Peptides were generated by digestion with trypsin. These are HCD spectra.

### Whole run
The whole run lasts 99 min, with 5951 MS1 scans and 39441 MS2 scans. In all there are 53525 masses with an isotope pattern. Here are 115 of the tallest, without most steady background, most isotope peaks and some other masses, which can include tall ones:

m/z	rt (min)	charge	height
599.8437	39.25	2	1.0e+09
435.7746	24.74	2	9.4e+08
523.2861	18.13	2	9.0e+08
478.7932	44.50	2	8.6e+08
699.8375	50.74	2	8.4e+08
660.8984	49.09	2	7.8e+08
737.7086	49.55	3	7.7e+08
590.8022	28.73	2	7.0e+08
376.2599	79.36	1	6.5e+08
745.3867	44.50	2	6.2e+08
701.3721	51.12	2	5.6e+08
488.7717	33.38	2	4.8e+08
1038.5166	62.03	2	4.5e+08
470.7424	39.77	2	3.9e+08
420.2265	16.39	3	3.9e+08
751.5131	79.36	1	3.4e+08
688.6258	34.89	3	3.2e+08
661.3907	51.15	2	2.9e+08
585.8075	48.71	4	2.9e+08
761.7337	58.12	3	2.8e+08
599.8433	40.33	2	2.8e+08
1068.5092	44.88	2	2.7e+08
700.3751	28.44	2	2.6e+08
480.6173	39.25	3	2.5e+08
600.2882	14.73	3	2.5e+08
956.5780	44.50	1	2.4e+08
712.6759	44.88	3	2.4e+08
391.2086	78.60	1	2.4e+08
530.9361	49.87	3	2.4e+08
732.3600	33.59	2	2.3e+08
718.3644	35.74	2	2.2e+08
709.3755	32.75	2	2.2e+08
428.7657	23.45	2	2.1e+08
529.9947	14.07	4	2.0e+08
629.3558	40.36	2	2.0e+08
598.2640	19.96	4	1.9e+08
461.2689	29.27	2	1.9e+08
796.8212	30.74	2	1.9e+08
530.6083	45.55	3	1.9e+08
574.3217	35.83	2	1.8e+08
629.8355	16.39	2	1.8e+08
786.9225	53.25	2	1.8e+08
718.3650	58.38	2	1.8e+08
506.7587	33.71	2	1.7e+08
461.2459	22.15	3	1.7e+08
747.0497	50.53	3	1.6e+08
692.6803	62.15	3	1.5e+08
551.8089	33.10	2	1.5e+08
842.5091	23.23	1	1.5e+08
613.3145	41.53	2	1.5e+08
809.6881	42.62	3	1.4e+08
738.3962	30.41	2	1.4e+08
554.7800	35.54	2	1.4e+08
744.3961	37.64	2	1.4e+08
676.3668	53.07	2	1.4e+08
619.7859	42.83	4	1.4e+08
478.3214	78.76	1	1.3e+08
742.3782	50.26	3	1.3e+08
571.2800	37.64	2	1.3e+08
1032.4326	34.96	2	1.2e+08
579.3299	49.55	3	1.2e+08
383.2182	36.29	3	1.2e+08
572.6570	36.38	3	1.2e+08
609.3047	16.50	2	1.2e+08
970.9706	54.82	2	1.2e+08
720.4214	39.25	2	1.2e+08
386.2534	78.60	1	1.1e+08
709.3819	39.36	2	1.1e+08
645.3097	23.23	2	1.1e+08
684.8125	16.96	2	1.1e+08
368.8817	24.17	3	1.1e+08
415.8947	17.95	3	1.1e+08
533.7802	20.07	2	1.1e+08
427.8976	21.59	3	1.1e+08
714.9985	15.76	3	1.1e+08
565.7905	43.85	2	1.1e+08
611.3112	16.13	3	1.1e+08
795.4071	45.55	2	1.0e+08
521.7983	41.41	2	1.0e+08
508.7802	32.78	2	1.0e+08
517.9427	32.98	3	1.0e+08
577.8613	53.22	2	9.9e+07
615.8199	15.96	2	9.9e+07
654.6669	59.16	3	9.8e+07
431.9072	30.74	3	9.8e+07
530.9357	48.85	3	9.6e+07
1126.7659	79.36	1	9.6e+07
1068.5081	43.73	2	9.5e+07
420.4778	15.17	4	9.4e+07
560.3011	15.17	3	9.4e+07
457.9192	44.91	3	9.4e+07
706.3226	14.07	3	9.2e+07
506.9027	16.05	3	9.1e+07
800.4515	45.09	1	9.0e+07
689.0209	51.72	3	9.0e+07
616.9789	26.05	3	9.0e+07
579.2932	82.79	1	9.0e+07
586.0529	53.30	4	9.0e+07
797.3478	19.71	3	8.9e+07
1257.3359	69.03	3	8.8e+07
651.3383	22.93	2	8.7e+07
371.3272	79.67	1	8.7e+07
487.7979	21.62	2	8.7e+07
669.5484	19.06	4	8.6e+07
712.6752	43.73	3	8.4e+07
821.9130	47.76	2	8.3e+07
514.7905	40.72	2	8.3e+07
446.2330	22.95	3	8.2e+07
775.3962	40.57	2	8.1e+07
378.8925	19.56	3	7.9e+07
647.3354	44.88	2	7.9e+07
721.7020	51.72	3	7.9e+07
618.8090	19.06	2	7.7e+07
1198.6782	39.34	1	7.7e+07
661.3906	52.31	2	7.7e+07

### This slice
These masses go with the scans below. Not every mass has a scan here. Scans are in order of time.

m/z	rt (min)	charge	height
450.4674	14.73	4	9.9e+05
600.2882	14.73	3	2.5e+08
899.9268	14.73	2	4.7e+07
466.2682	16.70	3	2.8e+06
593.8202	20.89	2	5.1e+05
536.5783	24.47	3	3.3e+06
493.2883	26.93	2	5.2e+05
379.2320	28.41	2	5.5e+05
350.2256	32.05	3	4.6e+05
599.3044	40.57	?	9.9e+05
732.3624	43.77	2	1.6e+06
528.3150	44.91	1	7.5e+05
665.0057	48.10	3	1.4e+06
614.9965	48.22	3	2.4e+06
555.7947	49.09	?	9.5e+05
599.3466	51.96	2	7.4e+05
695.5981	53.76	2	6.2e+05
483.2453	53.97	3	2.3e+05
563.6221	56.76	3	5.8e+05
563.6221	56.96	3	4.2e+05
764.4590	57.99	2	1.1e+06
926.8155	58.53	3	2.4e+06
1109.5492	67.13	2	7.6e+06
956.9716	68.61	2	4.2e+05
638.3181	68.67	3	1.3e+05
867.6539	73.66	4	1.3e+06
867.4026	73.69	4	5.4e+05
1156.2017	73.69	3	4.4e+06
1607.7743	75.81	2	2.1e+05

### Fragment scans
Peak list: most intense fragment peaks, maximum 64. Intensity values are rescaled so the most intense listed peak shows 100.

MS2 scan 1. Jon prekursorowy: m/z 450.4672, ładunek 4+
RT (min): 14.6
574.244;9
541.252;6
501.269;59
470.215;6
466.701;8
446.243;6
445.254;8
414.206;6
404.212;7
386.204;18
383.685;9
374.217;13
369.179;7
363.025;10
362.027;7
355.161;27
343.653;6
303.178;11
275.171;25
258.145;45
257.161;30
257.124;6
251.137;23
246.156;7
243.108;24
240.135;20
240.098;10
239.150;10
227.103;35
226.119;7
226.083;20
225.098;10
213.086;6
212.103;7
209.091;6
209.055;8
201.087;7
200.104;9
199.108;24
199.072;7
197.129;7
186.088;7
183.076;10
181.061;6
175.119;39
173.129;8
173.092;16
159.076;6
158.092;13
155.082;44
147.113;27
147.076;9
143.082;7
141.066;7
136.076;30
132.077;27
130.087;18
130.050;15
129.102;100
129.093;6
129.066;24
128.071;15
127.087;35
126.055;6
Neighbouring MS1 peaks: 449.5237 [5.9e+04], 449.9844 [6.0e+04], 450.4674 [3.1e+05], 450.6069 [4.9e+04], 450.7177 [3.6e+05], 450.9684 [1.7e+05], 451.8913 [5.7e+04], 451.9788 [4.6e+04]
Peak assignments:
* 147.11 = y1
* 275.17 = y2
* 404.21 = y3
* 501.27 = y4
* 251.14 = y4++
* 243.11 = b2
* 414.21 = b3
* 383.69 = b6++
* 129.10 = y1-H2O
* 130.09 = y1-NH3
* 257.16 = y2-H2O
* 258.15 = y2-NH3
* 386.20 = y3-H2O
* 225.10 = b2-H2O
* 226.08 = b2-NH3
* 541.25 = b9-NH3++
* 257.12 = internal ANA
* 355.16 = internal PEQ
* 470.22 = internal HFAN
Best candidate: NQK(carb)QSHFANAEPEQK
How sure: good

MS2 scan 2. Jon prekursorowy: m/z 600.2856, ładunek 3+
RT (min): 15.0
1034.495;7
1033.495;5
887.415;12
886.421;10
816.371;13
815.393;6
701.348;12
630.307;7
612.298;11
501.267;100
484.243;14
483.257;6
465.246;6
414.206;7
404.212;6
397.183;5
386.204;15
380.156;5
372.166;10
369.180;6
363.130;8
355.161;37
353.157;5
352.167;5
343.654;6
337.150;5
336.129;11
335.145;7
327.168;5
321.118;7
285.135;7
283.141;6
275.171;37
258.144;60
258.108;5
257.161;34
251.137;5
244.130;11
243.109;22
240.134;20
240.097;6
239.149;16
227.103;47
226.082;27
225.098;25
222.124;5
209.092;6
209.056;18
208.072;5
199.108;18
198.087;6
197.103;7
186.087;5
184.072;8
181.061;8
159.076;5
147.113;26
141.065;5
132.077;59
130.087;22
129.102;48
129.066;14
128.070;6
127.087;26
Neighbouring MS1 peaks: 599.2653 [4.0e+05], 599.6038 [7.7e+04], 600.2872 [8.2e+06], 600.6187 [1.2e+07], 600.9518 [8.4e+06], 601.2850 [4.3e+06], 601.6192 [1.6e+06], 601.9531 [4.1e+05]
The same neutral mass as scan 1, at another charge and at about the same time. Recurring here: scan 1's b2, b3, y1, y2, y3, y4 and y4++.
Peak assignments:
* 147.11 = y1
* 275.17 = y2
* 404.21 = y3
* 501.27 = y4
* 251.14 = y4++
* 630.31 = y5
* 701.35 = y6
* 815.39 = y7
* 886.42 = y8
* 1033.50 = y9
* 243.11 = b2
* 414.21 = b3
* 129.10 = y1-H2O
* 130.09 = y1-NH3
* 257.16 = y2-H2O
* 258.14 = y2-NH3
* 386.20 = y3-H2O
* 483.26 = y4-H2O
* 484.24 = y4-NH3
* 612.30 = y5-H2O
* 225.10 = b2-H2O
* 226.08 = b2-NH3
* 397.18 = b3-NH3
* 186.09 = internal AN
* 199.11 = internal EP-CO
* 209.09 = internal EP-H2O
* 227.10 = internal EP
* 240.10 = internal EQ-H2O
* 258.11 = internal EQ
* 285.14 = internal HF
* 335.15 = internal QSH-H2O
* 337.15 = internal PEQ-H2O
* 353.16 = internal QSH
* 355.16 = internal PEQ
* 372.17 = internal SHF
* 1034.50 = y9 iso1
Best candidate: NQK(carb)QSHFANAEPEQK
How sure: good

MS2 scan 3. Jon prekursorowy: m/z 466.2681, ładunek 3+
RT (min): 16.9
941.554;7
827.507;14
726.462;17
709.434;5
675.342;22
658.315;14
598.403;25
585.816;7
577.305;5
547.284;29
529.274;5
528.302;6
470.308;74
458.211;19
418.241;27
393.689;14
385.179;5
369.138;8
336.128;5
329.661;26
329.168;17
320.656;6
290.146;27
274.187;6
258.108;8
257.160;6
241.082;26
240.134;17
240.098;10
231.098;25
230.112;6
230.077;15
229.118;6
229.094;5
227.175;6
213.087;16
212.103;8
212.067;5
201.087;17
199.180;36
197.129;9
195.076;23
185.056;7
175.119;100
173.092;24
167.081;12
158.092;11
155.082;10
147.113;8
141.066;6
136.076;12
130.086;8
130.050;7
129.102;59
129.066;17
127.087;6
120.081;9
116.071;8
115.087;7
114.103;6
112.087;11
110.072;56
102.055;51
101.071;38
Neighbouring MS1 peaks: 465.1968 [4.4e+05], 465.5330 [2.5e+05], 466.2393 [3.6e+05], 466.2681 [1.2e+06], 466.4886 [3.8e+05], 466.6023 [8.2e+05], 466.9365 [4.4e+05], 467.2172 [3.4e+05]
Peak assignments:
* 175.12 = y1
* 274.19 = y2
* 470.31 = y4
* 598.40 = y5
* 726.46 = y6
* 827.51 = y7
* 941.55 = y8
* 528.30 = y9++
* 585.82 = y10++
* 227.18 = b2
* 158.09 = y1-NH3
* 257.16 = y2-NH3
* 709.43 = y6-NH3
* 577.31 = y10-NH3++
* 199.18 = a2
* 101.07 = Imm-Q
* 112.09 = Imm-R-NH3
Best candidate: ILDNNTQKPVVR
How sure: firm

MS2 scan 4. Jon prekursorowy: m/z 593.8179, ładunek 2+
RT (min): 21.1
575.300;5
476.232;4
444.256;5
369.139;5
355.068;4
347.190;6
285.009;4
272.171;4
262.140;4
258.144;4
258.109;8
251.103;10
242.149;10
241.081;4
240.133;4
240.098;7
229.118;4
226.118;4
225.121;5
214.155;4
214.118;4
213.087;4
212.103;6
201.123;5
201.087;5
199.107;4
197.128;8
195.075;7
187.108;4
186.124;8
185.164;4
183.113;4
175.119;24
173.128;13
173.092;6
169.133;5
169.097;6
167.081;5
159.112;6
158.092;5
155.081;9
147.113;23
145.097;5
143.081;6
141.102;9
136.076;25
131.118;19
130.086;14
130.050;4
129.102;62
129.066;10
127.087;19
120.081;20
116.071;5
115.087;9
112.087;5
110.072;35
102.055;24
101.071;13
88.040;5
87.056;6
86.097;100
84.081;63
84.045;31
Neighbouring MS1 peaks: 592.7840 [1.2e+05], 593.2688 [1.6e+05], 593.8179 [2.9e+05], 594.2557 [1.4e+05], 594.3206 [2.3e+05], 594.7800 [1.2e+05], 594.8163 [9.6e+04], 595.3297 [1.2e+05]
Peak assignments:
* 147.11 = y1
* 347.19 = y3
* 476.23 = y4
* 575.30 = y5
* 242.15 = b2
* 129.10 = y1-H2O
* 130.09 = y1-NH3
* 258.14 = y2-H2O
* 225.12 = b2-NH3
* 214.16 = a2
* 84.05 = Imm-E-H2O
* 84.08 = Imm-K-NH3
* 86.10 = Imm-L/I
* 101.07 = Imm-Q
* 102.06 = Imm-E
Best candidate: LQEQIVEAEK
How sure: firm

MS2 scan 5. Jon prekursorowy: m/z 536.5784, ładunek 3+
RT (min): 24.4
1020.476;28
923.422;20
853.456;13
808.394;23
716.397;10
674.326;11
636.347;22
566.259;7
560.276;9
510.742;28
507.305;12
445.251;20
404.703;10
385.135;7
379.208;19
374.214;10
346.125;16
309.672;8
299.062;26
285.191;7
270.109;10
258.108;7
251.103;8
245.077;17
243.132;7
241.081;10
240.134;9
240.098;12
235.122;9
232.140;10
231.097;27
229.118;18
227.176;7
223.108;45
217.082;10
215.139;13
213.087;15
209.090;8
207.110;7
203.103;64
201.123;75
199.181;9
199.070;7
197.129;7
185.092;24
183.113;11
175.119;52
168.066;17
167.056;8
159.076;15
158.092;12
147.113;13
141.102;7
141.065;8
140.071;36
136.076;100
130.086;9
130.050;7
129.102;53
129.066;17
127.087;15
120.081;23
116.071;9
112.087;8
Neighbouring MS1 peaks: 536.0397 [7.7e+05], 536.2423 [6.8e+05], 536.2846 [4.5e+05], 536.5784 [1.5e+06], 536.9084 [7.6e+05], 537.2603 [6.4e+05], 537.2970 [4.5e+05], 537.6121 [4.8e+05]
Peak assignments:
* 175.12 = y1
* 232.14 = y2
* 379.21 = y3
* 507.31 = y4
* 636.35 = y5
* 808.39 = y7
* 404.70 = y7++
* 923.42 = y8
* 1020.48 = y9
* 510.74 = y9++
* 231.10 = b2
* 346.13 = b3
* 158.09 = y1-NH3
* 309.67 = y5-H2O++
* 566.26 = y10-H2O++
* 213.09 = b2-H2O
* 203.10 = a2
* 270.11 = internal PN(deam)G
* 385.14 = internal PN(deam)GD
* 112.09 = Imm-R-NH3
* 120.08 = Imm-F
Best candidate: TEDLEPN(deam)GDEKFGR
How sure: good

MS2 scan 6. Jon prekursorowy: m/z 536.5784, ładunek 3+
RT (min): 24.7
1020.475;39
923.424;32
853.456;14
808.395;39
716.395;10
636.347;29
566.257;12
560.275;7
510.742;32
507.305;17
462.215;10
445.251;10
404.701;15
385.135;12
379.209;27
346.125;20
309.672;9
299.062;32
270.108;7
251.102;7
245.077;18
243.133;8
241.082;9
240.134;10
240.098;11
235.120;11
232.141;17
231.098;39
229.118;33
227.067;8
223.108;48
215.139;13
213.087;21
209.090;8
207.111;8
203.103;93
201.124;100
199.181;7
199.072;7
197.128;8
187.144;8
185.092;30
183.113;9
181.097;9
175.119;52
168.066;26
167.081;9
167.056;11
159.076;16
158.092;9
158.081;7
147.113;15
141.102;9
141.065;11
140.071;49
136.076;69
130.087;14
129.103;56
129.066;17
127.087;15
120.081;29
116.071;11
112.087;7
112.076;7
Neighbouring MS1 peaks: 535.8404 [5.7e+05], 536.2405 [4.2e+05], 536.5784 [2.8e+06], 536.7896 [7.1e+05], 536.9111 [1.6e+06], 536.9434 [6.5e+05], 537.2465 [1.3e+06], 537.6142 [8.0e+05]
Same precursor as scan 5 and at about the same time. Shared peaks include that scan's y3, y4, y5, y7, y7++, y8, y9 and y9++.
Peak assignments:
* 175.12 = y1
* 232.14 = y2
* 379.21 = y3
* 507.31 = y4
* 636.35 = y5
* 808.40 = y7
* 404.70 = y7++
* 923.42 = y8
* 462.22 = y8++
* 1020.48 = y9
* 510.74 = y9++
* 231.10 = b2
* 346.13 = b3
* 158.09 = y1-NH3
* 309.67 = y5-H2O++
* 566.26 = y10-H2O++
* 213.09 = b2-H2O
* 203.10 = a2
* 270.11 = internal PN(deam)G
* 385.14 = internal PN(deam)GD
* 112.09 = Imm-R-NH3
* 120.08 = Imm-F
Best candidate: TEDLEPN(deam)GDEKFGR
How sure: good

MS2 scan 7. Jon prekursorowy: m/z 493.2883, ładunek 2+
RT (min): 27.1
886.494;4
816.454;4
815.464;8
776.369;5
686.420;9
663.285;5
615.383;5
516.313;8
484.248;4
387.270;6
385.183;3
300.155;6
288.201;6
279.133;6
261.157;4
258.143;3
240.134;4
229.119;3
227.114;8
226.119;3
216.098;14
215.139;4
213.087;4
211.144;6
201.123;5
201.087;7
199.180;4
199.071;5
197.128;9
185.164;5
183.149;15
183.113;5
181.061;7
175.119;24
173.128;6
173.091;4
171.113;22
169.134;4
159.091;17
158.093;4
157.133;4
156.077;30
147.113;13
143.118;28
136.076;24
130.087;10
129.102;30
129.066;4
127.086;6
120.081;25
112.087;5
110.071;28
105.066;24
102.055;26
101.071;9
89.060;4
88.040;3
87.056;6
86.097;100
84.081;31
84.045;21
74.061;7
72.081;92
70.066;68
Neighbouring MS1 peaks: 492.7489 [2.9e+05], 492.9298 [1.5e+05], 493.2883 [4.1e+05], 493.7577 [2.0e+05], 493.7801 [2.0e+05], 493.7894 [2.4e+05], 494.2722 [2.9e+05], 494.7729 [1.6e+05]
Peak assignments:
* 175.12 = y1
* 288.20 = y2
* 387.27 = y3
* 516.31 = y4
* 615.38 = y5
* 686.42 = y6
* 815.46 = y7
* 886.49 = y8
* 171.11 = b2
* 300.16 = b3
* 158.09 = y1-NH3
* 143.12 = a2
* 72.08 = Imm-V
* 84.05 = Imm-E-H2O
* 86.10 = Imm-L/I
* 102.06 = Imm-E
* 112.09 = Imm-R-NH3
Best candidate: VAEAVEVLR
How sure: firm

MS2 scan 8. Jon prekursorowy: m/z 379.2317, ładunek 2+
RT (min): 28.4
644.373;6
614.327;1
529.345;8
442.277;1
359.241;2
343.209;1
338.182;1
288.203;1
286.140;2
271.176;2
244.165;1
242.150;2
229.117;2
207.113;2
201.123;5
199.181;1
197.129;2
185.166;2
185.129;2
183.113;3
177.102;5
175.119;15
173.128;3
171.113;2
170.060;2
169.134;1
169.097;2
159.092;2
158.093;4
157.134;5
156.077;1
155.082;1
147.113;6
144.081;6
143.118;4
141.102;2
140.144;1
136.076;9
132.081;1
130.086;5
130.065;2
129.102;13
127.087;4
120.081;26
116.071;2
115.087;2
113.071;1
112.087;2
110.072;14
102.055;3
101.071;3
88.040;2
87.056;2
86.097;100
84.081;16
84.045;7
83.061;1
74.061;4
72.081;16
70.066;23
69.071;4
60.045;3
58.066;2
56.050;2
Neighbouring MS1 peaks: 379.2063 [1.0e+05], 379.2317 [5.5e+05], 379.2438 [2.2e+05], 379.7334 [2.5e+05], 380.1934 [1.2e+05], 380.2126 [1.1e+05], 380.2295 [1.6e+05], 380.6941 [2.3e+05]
Peak assignments:
* 175.12 = y1
* 288.20 = y2
* 359.24 = y3
* 529.35 = y5
* 644.37 = y6
* 229.12 = b2
* 286.14 = b3
* 158.09 = y1-NH3
* 271.18 = y2-NH3
* 201.12 = a2
* 242.15 = internal GLA
* 86.10 = Imm-L/I
* 88.04 = Imm-D
* 112.09 = Imm-R-NH3
Best candidate: IDGLALR
How sure: good

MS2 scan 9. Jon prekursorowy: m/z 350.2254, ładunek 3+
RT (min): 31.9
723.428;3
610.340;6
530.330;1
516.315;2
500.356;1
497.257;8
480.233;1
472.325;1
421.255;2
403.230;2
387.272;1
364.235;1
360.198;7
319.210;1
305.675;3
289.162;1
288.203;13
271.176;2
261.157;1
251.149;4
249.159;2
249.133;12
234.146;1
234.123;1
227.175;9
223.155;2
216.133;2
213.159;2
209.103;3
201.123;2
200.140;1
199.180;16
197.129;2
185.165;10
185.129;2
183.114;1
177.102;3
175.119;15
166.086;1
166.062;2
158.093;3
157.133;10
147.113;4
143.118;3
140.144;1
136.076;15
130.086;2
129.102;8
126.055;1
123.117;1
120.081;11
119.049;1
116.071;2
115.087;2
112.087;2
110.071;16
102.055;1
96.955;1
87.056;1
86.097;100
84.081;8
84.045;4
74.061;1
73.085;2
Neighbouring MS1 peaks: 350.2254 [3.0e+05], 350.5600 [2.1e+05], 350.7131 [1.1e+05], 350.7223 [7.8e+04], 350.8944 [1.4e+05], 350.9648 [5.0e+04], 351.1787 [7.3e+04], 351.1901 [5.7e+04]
Peak assignments:
* 175.12 = y1
* 289.16 = y2
* 360.20 = y3
* 497.26 = y4
* 249.13 = y4++
* 610.34 = y5
* 305.68 = y5++
* 723.43 = y6
* 213.16 = b2
* 158.09 = y1-NH3
* 480.23 = y4-NH3
* 185.17 = a2
* 199.18 = internal LL-CO
* 209.10 = internal HA
* 223.16 = internal LH-CO
* 227.18 = internal LL
* 251.15 = internal LH
* 364.24 = internal LLH
* 86.10 = Imm-L/I
* 87.06 = Imm-N
* 110.07 = Imm-H
* 112.09 = Imm-R-NH3
Best candidate: VLLLLHANR
How sure: firm

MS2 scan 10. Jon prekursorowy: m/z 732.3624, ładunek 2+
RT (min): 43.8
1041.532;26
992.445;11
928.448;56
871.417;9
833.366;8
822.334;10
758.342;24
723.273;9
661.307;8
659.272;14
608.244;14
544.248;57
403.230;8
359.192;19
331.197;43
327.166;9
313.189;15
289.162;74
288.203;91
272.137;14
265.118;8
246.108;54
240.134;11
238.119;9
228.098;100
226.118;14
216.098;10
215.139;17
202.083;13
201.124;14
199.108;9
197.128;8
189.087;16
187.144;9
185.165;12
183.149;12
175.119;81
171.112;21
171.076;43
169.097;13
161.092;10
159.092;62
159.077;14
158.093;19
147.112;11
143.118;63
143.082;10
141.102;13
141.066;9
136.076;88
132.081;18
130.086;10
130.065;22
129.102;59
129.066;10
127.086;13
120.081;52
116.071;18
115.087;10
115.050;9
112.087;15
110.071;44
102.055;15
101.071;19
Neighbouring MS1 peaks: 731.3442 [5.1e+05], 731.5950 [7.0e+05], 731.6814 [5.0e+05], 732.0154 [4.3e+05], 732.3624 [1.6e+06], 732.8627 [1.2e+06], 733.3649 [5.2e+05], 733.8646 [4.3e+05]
Peak assignments:
* 175.12 = y1
* 289.16 = y2
* 608.24 = y5
* 723.27 = y6
* 822.33 = y7
* 992.45 = y9
* 189.09 = b2
* 246.11 = b3
* 359.19 = b4
* 158.09 = y1-NH3
* 272.14 = y2-NH3
* 544.25 = y5-CH4SO
* 659.27 = y6-CH4SO
* 758.34 = y7-CH4SO
* 928.45 = y9-CH4SO
* 1041.53 = y10-CH4SO
* 171.08 = b2-H2O
* 228.10 = b3-H2O
* 161.09 = a2
* 331.20 = a4
* 112.09 = Imm-R-NH3
Best candidate: STGIIGIVN(deam)GM(ox)DNR
How sure: firm

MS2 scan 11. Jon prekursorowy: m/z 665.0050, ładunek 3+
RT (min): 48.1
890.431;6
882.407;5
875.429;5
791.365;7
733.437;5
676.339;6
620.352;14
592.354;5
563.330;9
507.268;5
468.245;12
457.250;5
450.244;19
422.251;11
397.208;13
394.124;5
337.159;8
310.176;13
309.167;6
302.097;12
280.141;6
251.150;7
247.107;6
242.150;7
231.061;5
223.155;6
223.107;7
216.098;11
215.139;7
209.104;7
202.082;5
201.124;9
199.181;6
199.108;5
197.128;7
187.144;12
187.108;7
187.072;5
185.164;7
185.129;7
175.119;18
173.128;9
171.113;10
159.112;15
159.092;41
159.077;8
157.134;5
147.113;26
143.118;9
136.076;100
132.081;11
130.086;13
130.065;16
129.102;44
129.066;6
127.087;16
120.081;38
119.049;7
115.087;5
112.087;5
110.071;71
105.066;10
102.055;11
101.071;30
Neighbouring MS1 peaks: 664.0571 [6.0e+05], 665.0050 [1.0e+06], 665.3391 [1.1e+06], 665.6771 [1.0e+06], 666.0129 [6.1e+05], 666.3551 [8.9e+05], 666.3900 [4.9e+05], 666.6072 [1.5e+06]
Peak assignments:
* 147.11 = y1
* 310.18 = y2
* 397.21 = y3
* 199.11 = y3++
* 468.25 = y4
* 171.11 = b2
* 242.15 = b3
* 450.24 = b5
* 563.33 = b6
* 620.35 = b7
* 733.44 = b8
* 129.10 = y1-H2O
* 130.09 = y1-NH3
* 143.12 = a2
* 422.25 = a5
* 592.35 = a7
* 280.14 = internal AAH
* 302.10 = internal DDA
* 337.16 = internal GAAH
* 394.12 = internal YDD
* 101.07 = Imm-Q
* 110.07 = Imm-H
* 136.08 = Imm-Y
Best candidate: LGAAHLGLSQYDDAIASYK
How sure: firm

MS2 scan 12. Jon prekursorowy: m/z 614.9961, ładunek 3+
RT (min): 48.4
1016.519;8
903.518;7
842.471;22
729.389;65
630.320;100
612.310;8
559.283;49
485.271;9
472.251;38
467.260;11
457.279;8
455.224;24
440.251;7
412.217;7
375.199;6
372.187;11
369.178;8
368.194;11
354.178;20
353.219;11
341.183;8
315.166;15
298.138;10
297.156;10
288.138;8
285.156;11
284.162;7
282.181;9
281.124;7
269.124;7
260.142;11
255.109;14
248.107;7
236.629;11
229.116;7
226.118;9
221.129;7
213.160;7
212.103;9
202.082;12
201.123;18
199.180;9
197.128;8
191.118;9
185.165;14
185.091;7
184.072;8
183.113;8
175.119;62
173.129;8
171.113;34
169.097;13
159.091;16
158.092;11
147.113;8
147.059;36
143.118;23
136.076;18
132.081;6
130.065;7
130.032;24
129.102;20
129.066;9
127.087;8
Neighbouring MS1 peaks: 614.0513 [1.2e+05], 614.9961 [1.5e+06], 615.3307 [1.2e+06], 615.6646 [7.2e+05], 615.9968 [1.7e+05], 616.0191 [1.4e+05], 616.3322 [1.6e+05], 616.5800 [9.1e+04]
Peak assignments: no assignments
Best candidate: no peptide assigned

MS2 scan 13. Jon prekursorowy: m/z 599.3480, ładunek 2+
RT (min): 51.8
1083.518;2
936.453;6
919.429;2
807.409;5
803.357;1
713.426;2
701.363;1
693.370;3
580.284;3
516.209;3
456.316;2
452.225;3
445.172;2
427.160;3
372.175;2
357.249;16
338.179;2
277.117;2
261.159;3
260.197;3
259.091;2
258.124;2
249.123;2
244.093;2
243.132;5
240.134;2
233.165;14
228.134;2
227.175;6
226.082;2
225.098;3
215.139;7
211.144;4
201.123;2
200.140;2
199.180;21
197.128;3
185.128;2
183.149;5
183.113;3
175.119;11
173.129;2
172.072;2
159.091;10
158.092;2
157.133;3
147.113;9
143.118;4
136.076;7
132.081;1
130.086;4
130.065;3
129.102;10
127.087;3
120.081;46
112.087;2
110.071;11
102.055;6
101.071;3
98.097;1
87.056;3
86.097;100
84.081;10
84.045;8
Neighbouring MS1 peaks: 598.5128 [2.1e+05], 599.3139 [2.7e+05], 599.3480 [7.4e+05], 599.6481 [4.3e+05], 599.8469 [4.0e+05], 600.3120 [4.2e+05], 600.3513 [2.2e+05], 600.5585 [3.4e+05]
Peak assignments:
* 147.11 = y1
* 260.20 = y2
* 357.25 = y3
* 456.32 = y4
* 227.18 = b2
* 129.10 = y1-H2O
* 130.09 = y1-NH3
* 199.18 = a2
* 183.15 = internal PL-CO
* 197.13 = internal VP
* 211.14 = internal PL
* 215.14 = internal IE-CO
* 243.13 = internal IE
* 258.12 = internal WA
* 259.09 = internal EE
* 372.18 = internal IEE
* 427.16 = internal EEW-H2O
* 445.17 = internal EEW
* 516.21 = internal EEWA
* 84.05 = Imm-E-H2O
* 84.08 = Imm-K-NH3
* 86.10 = Imm-L/I
* 102.06 = Imm-E
* 159.09 = Imm-W
Best candidate: LIEEWAVPLK
How sure: firm

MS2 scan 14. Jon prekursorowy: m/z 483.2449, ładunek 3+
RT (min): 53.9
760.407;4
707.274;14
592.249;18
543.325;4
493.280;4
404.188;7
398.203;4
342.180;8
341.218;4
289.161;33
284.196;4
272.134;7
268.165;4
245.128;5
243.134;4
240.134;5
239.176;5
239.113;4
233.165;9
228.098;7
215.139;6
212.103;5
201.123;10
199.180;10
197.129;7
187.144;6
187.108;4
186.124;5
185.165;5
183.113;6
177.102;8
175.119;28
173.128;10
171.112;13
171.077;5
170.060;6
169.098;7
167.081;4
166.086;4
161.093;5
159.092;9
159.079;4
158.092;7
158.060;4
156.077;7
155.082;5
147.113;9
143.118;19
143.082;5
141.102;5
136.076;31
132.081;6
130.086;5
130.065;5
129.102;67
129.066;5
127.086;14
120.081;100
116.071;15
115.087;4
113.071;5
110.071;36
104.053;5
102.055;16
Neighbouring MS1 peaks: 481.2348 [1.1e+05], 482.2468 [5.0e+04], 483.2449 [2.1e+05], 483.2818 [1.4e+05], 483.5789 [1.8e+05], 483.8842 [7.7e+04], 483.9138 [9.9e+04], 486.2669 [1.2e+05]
Compared with scan 10, this peptide measures about 16.00 Da lighter. Shared peaks include scan 10's y1 and y2. Shifted by that mass: scan 10's y5 to 592.25, y6 to 707.27.
Peak assignments:
* 175.12 = y1
* 289.16 = y2
* 404.19 = y3
* 592.25 = y5
* 707.27 = y6
* 158.09 = y1-NH3
* 272.13 = y2-NH3
* 171.08 = b2-H2O
* 228.10 = b3-H2O
* 161.09 = a2
* 104.05 = Imm-M
Best candidate: STGIIGIVN(deam)GMDNR
How sure: good

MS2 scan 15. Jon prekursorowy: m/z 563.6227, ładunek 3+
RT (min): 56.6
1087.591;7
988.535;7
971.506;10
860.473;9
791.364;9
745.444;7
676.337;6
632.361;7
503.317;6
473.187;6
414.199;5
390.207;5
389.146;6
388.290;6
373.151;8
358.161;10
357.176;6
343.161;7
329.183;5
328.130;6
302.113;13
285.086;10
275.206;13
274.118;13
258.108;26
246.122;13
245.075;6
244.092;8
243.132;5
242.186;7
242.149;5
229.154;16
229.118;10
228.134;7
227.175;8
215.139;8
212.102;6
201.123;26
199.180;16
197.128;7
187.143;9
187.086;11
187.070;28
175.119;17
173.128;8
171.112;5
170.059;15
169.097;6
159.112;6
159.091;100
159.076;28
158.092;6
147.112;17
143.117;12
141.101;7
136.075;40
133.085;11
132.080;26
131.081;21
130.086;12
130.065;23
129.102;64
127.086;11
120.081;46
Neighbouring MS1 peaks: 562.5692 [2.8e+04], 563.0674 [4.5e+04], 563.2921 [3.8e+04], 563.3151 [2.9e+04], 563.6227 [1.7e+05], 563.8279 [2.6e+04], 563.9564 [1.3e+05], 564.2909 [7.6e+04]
Peak assignments:
* 147.11 = y1
* 275.21 = y2
* 388.29 = y3
* 503.32 = y4
* 632.36 = y5
* 745.44 = y6
* 860.47 = y7
* 988.54 = y8
* 1087.59 = y9
* 159.08 = b2
* 129.10 = y1-H2O
* 130.09 = y1-NH3
* 971.51 = y8-NH3
* 131.08 = a2
* 242.15 = internal AAV
* 258.11 = internal DAA
* 343.16 = internal VQD
* 357.18 = internal QDL
* 358.16 = internal DLE
* 373.15 = internal WDA
* 389.15 = internal SWD
* 414.20 = internal AVQD
* 473.19 = internal DLED
* 159.09 = Imm-W
Best candidate: ASWDAAVQDLEDLKK
How sure: firm

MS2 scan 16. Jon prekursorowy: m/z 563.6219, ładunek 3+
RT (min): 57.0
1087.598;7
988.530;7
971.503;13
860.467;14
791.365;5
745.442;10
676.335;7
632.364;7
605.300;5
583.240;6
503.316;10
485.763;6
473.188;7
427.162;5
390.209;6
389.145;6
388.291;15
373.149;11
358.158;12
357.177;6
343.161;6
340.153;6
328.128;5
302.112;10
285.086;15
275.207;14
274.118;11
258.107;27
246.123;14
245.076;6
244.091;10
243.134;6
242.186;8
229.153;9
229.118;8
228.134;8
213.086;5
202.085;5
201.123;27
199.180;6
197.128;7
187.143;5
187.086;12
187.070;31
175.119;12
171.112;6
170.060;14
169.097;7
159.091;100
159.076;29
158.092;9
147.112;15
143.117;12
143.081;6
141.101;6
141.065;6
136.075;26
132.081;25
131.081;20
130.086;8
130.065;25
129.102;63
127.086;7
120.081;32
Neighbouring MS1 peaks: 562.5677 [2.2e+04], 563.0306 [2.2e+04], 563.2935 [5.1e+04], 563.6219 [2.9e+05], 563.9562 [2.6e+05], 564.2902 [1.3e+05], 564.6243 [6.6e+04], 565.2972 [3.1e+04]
Same precursor as scan 15 and at about the same time. The peaks in common include that scan's y2, y3, y4, y5, y6, y7, y8 and y9.
Peak assignments:
* 147.11 = y1
* 275.21 = y2
* 388.29 = y3
* 503.32 = y4
* 632.36 = y5
* 745.44 = y6
* 860.47 = y7
* 988.53 = y8
* 1087.60 = y9
* 159.08 = b2
* 129.10 = y1-H2O
* 130.09 = y1-NH3
* 971.50 = y8-NH3
* 485.76 = y8-H2O++
* 141.07 = b2-H2O
* 131.08 = a2
* 258.11 = internal DAA
* 343.16 = internal VQD
* 357.18 = internal QDL
* 358.16 = internal DLE
* 373.15 = internal WDA
* 389.15 = internal SWD
* 473.19 = internal DLED
* 159.09 = Imm-W
Best candidate: ASWDAAVQDLEDLKK
How sure: firm

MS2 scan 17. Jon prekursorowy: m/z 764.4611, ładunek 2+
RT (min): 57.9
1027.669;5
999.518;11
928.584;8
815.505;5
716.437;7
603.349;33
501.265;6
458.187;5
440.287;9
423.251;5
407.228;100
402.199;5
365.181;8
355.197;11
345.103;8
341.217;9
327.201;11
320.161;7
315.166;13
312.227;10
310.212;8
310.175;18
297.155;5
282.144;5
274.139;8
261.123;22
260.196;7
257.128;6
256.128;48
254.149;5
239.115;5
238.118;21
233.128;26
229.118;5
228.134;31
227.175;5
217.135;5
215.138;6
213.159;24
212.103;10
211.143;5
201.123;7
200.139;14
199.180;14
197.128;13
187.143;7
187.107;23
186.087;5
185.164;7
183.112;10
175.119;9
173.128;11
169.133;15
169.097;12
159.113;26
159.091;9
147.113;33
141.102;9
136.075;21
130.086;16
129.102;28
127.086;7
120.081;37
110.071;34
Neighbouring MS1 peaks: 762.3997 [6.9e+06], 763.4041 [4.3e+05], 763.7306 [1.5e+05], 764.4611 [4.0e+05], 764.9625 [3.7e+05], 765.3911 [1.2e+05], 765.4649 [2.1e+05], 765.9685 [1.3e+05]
Peak assignments:
* 147.11 = y1
* 310.18 = y2
* 407.23 = y3
* 603.35 = y5
* 716.44 = y6
* 815.51 = y7
* 928.58 = y8
* 187.11 = b2
* 274.14 = b3
* 501.27 = b5
* 129.10 = y1-H2O
* 130.09 = y1-NH3
* 169.10 = b2-H2O
* 256.13 = b3-H2O
* 355.20 = b4-H2O
* 159.11 = a2
* 169.13 = internal PV-CO
* 185.16 = internal VI-CO
* 197.13 = internal PV
* 200.14 = internal VQ-CO
* 211.14 = internal IP
* 213.16 = internal VI
* 228.13 = internal VQ
* 233.13 = internal PY-CO
* 261.12 = internal PY
* 297.16 = internal SVQ-H2O
* 310.21 = internal VIP
* 312.23 = internal VIV
* 315.17 = internal SVQ
* 327.20 = internal VQV
* 341.22 = internal QVI
* 402.20 = internal SSVQ
* 440.29 = internal VQVI
* 136.08 = Imm-Y
Best candidate: VSSVQVIVIPVPYK
How sure: firm

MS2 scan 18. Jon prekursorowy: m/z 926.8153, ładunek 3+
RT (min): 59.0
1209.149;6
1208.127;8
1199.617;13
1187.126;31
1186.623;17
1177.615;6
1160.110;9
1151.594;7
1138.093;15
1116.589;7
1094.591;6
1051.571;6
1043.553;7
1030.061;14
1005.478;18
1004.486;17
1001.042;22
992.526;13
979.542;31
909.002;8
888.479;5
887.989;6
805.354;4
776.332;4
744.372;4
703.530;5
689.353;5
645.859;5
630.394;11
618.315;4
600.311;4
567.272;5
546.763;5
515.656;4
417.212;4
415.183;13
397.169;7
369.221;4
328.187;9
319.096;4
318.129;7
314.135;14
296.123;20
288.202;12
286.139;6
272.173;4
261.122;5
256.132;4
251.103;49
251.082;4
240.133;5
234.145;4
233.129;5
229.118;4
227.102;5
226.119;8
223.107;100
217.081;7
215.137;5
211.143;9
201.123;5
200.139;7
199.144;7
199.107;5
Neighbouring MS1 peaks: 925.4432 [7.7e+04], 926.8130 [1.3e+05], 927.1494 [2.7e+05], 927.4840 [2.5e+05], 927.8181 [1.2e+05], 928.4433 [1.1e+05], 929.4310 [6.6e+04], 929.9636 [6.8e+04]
Peak assignments: no assignments
Best candidate: not identified

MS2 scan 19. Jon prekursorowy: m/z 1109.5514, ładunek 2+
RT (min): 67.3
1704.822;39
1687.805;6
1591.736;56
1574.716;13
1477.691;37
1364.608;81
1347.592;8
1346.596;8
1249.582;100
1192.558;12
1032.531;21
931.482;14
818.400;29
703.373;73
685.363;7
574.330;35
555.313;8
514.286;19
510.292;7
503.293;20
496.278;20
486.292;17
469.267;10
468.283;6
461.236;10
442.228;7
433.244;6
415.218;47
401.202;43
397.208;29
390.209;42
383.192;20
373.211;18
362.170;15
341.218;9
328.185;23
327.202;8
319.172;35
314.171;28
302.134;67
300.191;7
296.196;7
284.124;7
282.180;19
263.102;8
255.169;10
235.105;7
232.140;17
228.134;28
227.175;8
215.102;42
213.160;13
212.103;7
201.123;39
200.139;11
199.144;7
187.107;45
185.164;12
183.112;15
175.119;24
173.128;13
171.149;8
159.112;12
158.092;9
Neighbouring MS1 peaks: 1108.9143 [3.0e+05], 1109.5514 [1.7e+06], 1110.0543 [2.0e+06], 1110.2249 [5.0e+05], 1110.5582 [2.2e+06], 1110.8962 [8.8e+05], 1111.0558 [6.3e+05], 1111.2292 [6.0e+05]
Peak assignments:
* 175.12 = y1
* 232.14 = y2
* 319.17 = y3
* 390.21 = y4
* 503.29 = y5
* 574.33 = y6
* 703.37 = y7
* 818.40 = y8
* 931.48 = y9
* 1032.53 = y10
* 1192.56 = y11
* 1249.58 = y12
* 1364.61 = y13
* 1477.69 = y14
* 1591.74 = y15
* 1704.82 = y16
* 201.12 = b2
* 300.19 = b3
* 415.22 = b4
* 514.29 = b5
* 158.09 = y1-NH3
* 685.36 = y7-H2O
* 1346.60 = y13-H2O
* 1347.59 = y13-NH3
* 1574.72 = y15-NH3
* 1687.81 = y16-NH3
* 183.11 = b2-H2O
* 282.18 = b3-H2O
* 397.21 = b4-H2O
* 496.28 = b5-H2O
* 173.13 = a2
* 486.29 = a5
* 159.11 = internal SV-CO
* 185.16 = internal VL-CO
* 187.11 = internal SV
* 200.14 = internal LN-CO
* 213.16 = internal VL
* 215.10 = internal VD
* 228.13 = internal LN
* 284.12 = internal SVD-H2O
* 302.13 = internal SVD
* 314.17 = internal VDV
* 327.20 = internal VLN
* 328.19 = internal DVL
* 341.22 = internal LNL
* 401.20 = internal SVDV
* 442.23 = internal DVLN
Best candidate: ISVDVLNLDGC(cam)TIDEALASGR
How sure: firm

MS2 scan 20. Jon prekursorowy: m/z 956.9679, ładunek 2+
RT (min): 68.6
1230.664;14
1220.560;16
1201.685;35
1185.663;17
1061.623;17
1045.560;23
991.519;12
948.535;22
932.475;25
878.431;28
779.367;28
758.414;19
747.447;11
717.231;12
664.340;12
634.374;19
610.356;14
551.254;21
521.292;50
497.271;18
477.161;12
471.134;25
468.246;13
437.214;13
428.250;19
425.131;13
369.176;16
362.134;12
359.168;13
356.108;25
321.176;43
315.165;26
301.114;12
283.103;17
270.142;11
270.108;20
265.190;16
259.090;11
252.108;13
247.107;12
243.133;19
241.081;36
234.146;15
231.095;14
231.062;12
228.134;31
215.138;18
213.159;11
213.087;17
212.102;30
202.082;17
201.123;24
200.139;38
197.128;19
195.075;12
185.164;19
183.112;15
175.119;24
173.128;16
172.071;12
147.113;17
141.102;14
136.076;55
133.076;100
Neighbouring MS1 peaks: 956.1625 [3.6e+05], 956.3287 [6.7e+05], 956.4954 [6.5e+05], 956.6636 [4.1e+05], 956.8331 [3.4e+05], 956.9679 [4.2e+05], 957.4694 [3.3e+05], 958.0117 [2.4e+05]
Peak assignments:
* 147.11 = y1
* 234.15 = y2
* 321.18 = y3
* 521.29 = y5
* 634.37 = y6
* 747.45 = y7
* 948.54 = y9
* 1061.62 = y10
* 259.09 = b2
* 241.08 = b2-H2O
* 356.11 = b3-H2O
* 471.13 = b4-H2O
* 231.10 = a2
* 315.17 = internal LSN
* 428.25 = internal LSNL
* 136.08 = Imm-Y
Best candidate: EEDDYTVLSNLISISSK
How sure: good

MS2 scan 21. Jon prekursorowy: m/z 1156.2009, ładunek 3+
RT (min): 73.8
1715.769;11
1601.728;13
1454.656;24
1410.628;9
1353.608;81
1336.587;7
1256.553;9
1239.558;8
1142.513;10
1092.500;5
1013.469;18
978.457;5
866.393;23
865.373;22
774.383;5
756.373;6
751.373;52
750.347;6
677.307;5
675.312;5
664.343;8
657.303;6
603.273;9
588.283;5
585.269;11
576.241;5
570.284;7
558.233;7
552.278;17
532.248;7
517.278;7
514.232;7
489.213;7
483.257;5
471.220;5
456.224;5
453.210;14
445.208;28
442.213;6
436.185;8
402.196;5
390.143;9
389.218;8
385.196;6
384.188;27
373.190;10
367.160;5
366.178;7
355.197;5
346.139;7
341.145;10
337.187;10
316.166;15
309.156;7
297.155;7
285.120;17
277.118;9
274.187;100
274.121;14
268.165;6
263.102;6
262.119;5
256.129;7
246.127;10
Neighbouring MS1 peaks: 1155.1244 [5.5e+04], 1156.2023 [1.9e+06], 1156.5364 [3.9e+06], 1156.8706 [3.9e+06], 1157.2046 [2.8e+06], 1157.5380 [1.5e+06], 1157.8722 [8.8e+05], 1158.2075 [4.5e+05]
Peak assignments:
* 274.19 = y2
* 389.22 = y3
* 517.28 = y4
* 664.34 = y5
* 751.37 = y6
* 1013.47 = y8
* 1142.51 = y9
* 1256.55 = y10
* 1353.61 = y11
* 677.31 = y11++
* 1454.66 = y12
* 1601.73 = y13
* 1715.77 = y14
* 402.20 = b4
* 774.38 = b7
* 1336.59 = y11-NH3
* 256.13 = b3-H2O
* 384.19 = b4-H2O
* 756.37 = b7-H2O
* 262.12 = internal NF
* 263.10 = internal FD
* 277.12 = internal FE
* 316.17 = internal PAF
* 341.15 = internal PNE
* 373.19 = internal C(cam)VI
* 445.21 = internal PAFE
Best candidate: SVSQC(cam)VIPAFESAFDLNFTPNEFDSFQDVR
How sure: good
Not ruled out: SVSQC(cam)IVPAFESAFDLNFTPNEFDSFQDVR [speculative]
These differ by one swap of neighbours.

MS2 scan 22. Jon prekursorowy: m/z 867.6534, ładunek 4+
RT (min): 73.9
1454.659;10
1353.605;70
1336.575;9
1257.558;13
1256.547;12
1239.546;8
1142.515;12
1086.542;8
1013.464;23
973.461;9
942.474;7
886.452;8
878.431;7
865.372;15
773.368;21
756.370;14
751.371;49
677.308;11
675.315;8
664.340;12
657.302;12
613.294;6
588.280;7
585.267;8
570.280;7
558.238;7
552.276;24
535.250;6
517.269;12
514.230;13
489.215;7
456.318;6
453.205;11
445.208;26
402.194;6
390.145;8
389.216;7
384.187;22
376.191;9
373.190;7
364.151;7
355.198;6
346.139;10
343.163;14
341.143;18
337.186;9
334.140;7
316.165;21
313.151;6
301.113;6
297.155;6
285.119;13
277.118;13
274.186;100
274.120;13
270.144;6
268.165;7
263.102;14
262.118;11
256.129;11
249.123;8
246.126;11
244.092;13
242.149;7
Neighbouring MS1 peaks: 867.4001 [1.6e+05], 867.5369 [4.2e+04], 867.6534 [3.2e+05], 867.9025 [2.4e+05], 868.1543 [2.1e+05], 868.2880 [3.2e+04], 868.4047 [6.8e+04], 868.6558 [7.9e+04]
Peak assignments:
* 274.19 = y2
* 389.22 = y3
* 517.27 = y4
* 664.34 = y5
* 751.37 = y6
* 376.19 = y6++
* 1013.46 = y8
* 1142.52 = y9
* 1256.55 = y10
* 1353.61 = y11
* 677.31 = y11++
* 1454.66 = y12
* 402.19 = b4
* 942.47 = b9
* 1239.55 = y10-NH3
* 1336.58 = y11-NH3
* 256.13 = b3-H2O
* 384.19 = b4-H2O
* 756.37 = b7-H2O
* 244.09 = internal NE
* 249.12 = internal FT
* 262.12 = internal NF
* 263.10 = internal FD
* 277.12 = internal FE
* 313.15 = internal TPN
* 316.17 = internal PAF
* 334.14 = internal AFD
* 341.14 = internal PNE
* 343.16 = internal DLN
* 346.14 = internal FES-H2O
* 364.15 = internal FES
* 373.19 = internal C(cam)VI
* 445.21 = internal PAFE
* 1257.56 = y10 iso1
Best candidate: SVSQC(cam)VIPAFESAFDLNFTPNEFDSFQDVR selected as M+1
How sure: good

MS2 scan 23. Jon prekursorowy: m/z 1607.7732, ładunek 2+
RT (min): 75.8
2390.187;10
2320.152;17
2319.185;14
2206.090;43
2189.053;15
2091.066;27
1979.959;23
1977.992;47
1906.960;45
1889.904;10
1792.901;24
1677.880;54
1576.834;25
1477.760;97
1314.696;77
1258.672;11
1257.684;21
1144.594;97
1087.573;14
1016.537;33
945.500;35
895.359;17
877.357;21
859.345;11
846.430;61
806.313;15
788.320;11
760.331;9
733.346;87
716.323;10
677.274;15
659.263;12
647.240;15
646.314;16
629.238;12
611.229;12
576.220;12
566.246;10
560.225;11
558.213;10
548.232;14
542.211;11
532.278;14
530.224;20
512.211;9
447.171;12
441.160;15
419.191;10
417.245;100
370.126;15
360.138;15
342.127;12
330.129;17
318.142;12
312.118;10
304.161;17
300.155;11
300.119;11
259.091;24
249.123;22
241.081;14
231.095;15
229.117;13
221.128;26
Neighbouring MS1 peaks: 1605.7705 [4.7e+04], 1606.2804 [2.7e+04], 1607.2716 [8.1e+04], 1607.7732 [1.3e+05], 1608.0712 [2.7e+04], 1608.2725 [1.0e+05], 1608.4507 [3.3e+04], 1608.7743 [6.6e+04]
Peak assignments:
* 304.16 = y2
* 417.25 = y3
* 532.28 = y4
* 646.31 = y5
* 733.35 = y6
* 846.43 = y7
* 945.50 = y8
* 1016.54 = y9
* 1087.57 = y10
* 1144.59 = y11
* 1257.68 = y12
* 1314.70 = y13
* 1477.76 = y14
* 1576.83 = y15
* 1677.88 = y16
* 1792.90 = y17
* 1906.96 = y18
* 1977.99 = y19
* 2091.07 = y20
* 2206.09 = y21
* 2319.19 = y22
* 249.12 = b2
* 566.25 = b5
* 895.36 = b8
* 716.32 = y6-NH3
* 1889.90 = y18-NH3
* 2189.05 = y21-NH3
* 318.14 = b3-H2O
* 419.19 = b4-H2O
* 548.23 = b5-H2O
* 677.27 = b6-H2O
* 806.31 = b7-H2O
* 877.36 = b8-H2O
* 221.13 = a2
* 229.12 = internal ID
* 231.10 = internal TE
* 241.08 = internal EE-H2O
* 259.09 = internal EE
* 300.16 = internal AID
* 312.12 = internal EEA-H2O
* 330.13 = internal EEA
* 342.13 = internal TEE-H2O
* 360.14 = internal TEE
* 447.17 = internal STEE
Best candidate: TFSTEEEAIDLANDTVYGLGAAVISNDLER selected as M+1
How sure: firm

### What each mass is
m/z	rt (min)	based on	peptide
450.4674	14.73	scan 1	NQK(carb)QSHFANAEPEQK
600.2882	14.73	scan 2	NQK(carb)QSHFANAEPEQK
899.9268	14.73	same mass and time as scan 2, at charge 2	NQK(carb)QSHFANAEPEQK
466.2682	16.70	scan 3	ILDNNTQKPVVR
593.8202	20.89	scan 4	LQEQIVEAEK
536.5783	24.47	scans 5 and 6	TEDLEPN(deam)GDEKFGR
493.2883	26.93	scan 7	VAEAVEVLR
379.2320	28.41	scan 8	IDGLALR
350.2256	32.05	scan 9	VLLLLHANR
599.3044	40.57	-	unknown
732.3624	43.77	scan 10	STGIIGIVN(deam)GM(ox)DNR
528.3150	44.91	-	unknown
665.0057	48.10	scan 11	LGAAHLGLSQYDDAIASYK
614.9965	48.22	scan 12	unknown
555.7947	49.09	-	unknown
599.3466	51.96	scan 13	LIEEWAVPLK
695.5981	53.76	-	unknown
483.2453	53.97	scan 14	STGIIGIVN(deam)GMDNR
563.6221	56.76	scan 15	ASWDAAVQDLEDLKK
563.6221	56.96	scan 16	ASWDAAVQDLEDLKK
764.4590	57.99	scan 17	VSSVQVIVIPVPYK
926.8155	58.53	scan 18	unknown
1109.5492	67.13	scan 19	ISVDVLNLDGC(cam)TIDEALASGR
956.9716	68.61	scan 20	EEDDYTVLSNLISISSK
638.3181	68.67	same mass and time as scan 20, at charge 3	EEDDYTVLSNLISISSK
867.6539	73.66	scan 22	SVSQC(cam)VIPAFESAFDLNFTPNEFDSFQDVR selected as M+1
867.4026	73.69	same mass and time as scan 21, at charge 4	SVSQC(cam)VIPAFESAFDLNFTPNEFDSFQDVR
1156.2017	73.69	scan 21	SVSQC(cam)VIPAFESAFDLNFTPNEFDSFQDVR
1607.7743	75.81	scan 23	TFSTEEEAIDLANDTVYGLGAAVISNDLER selected as M+1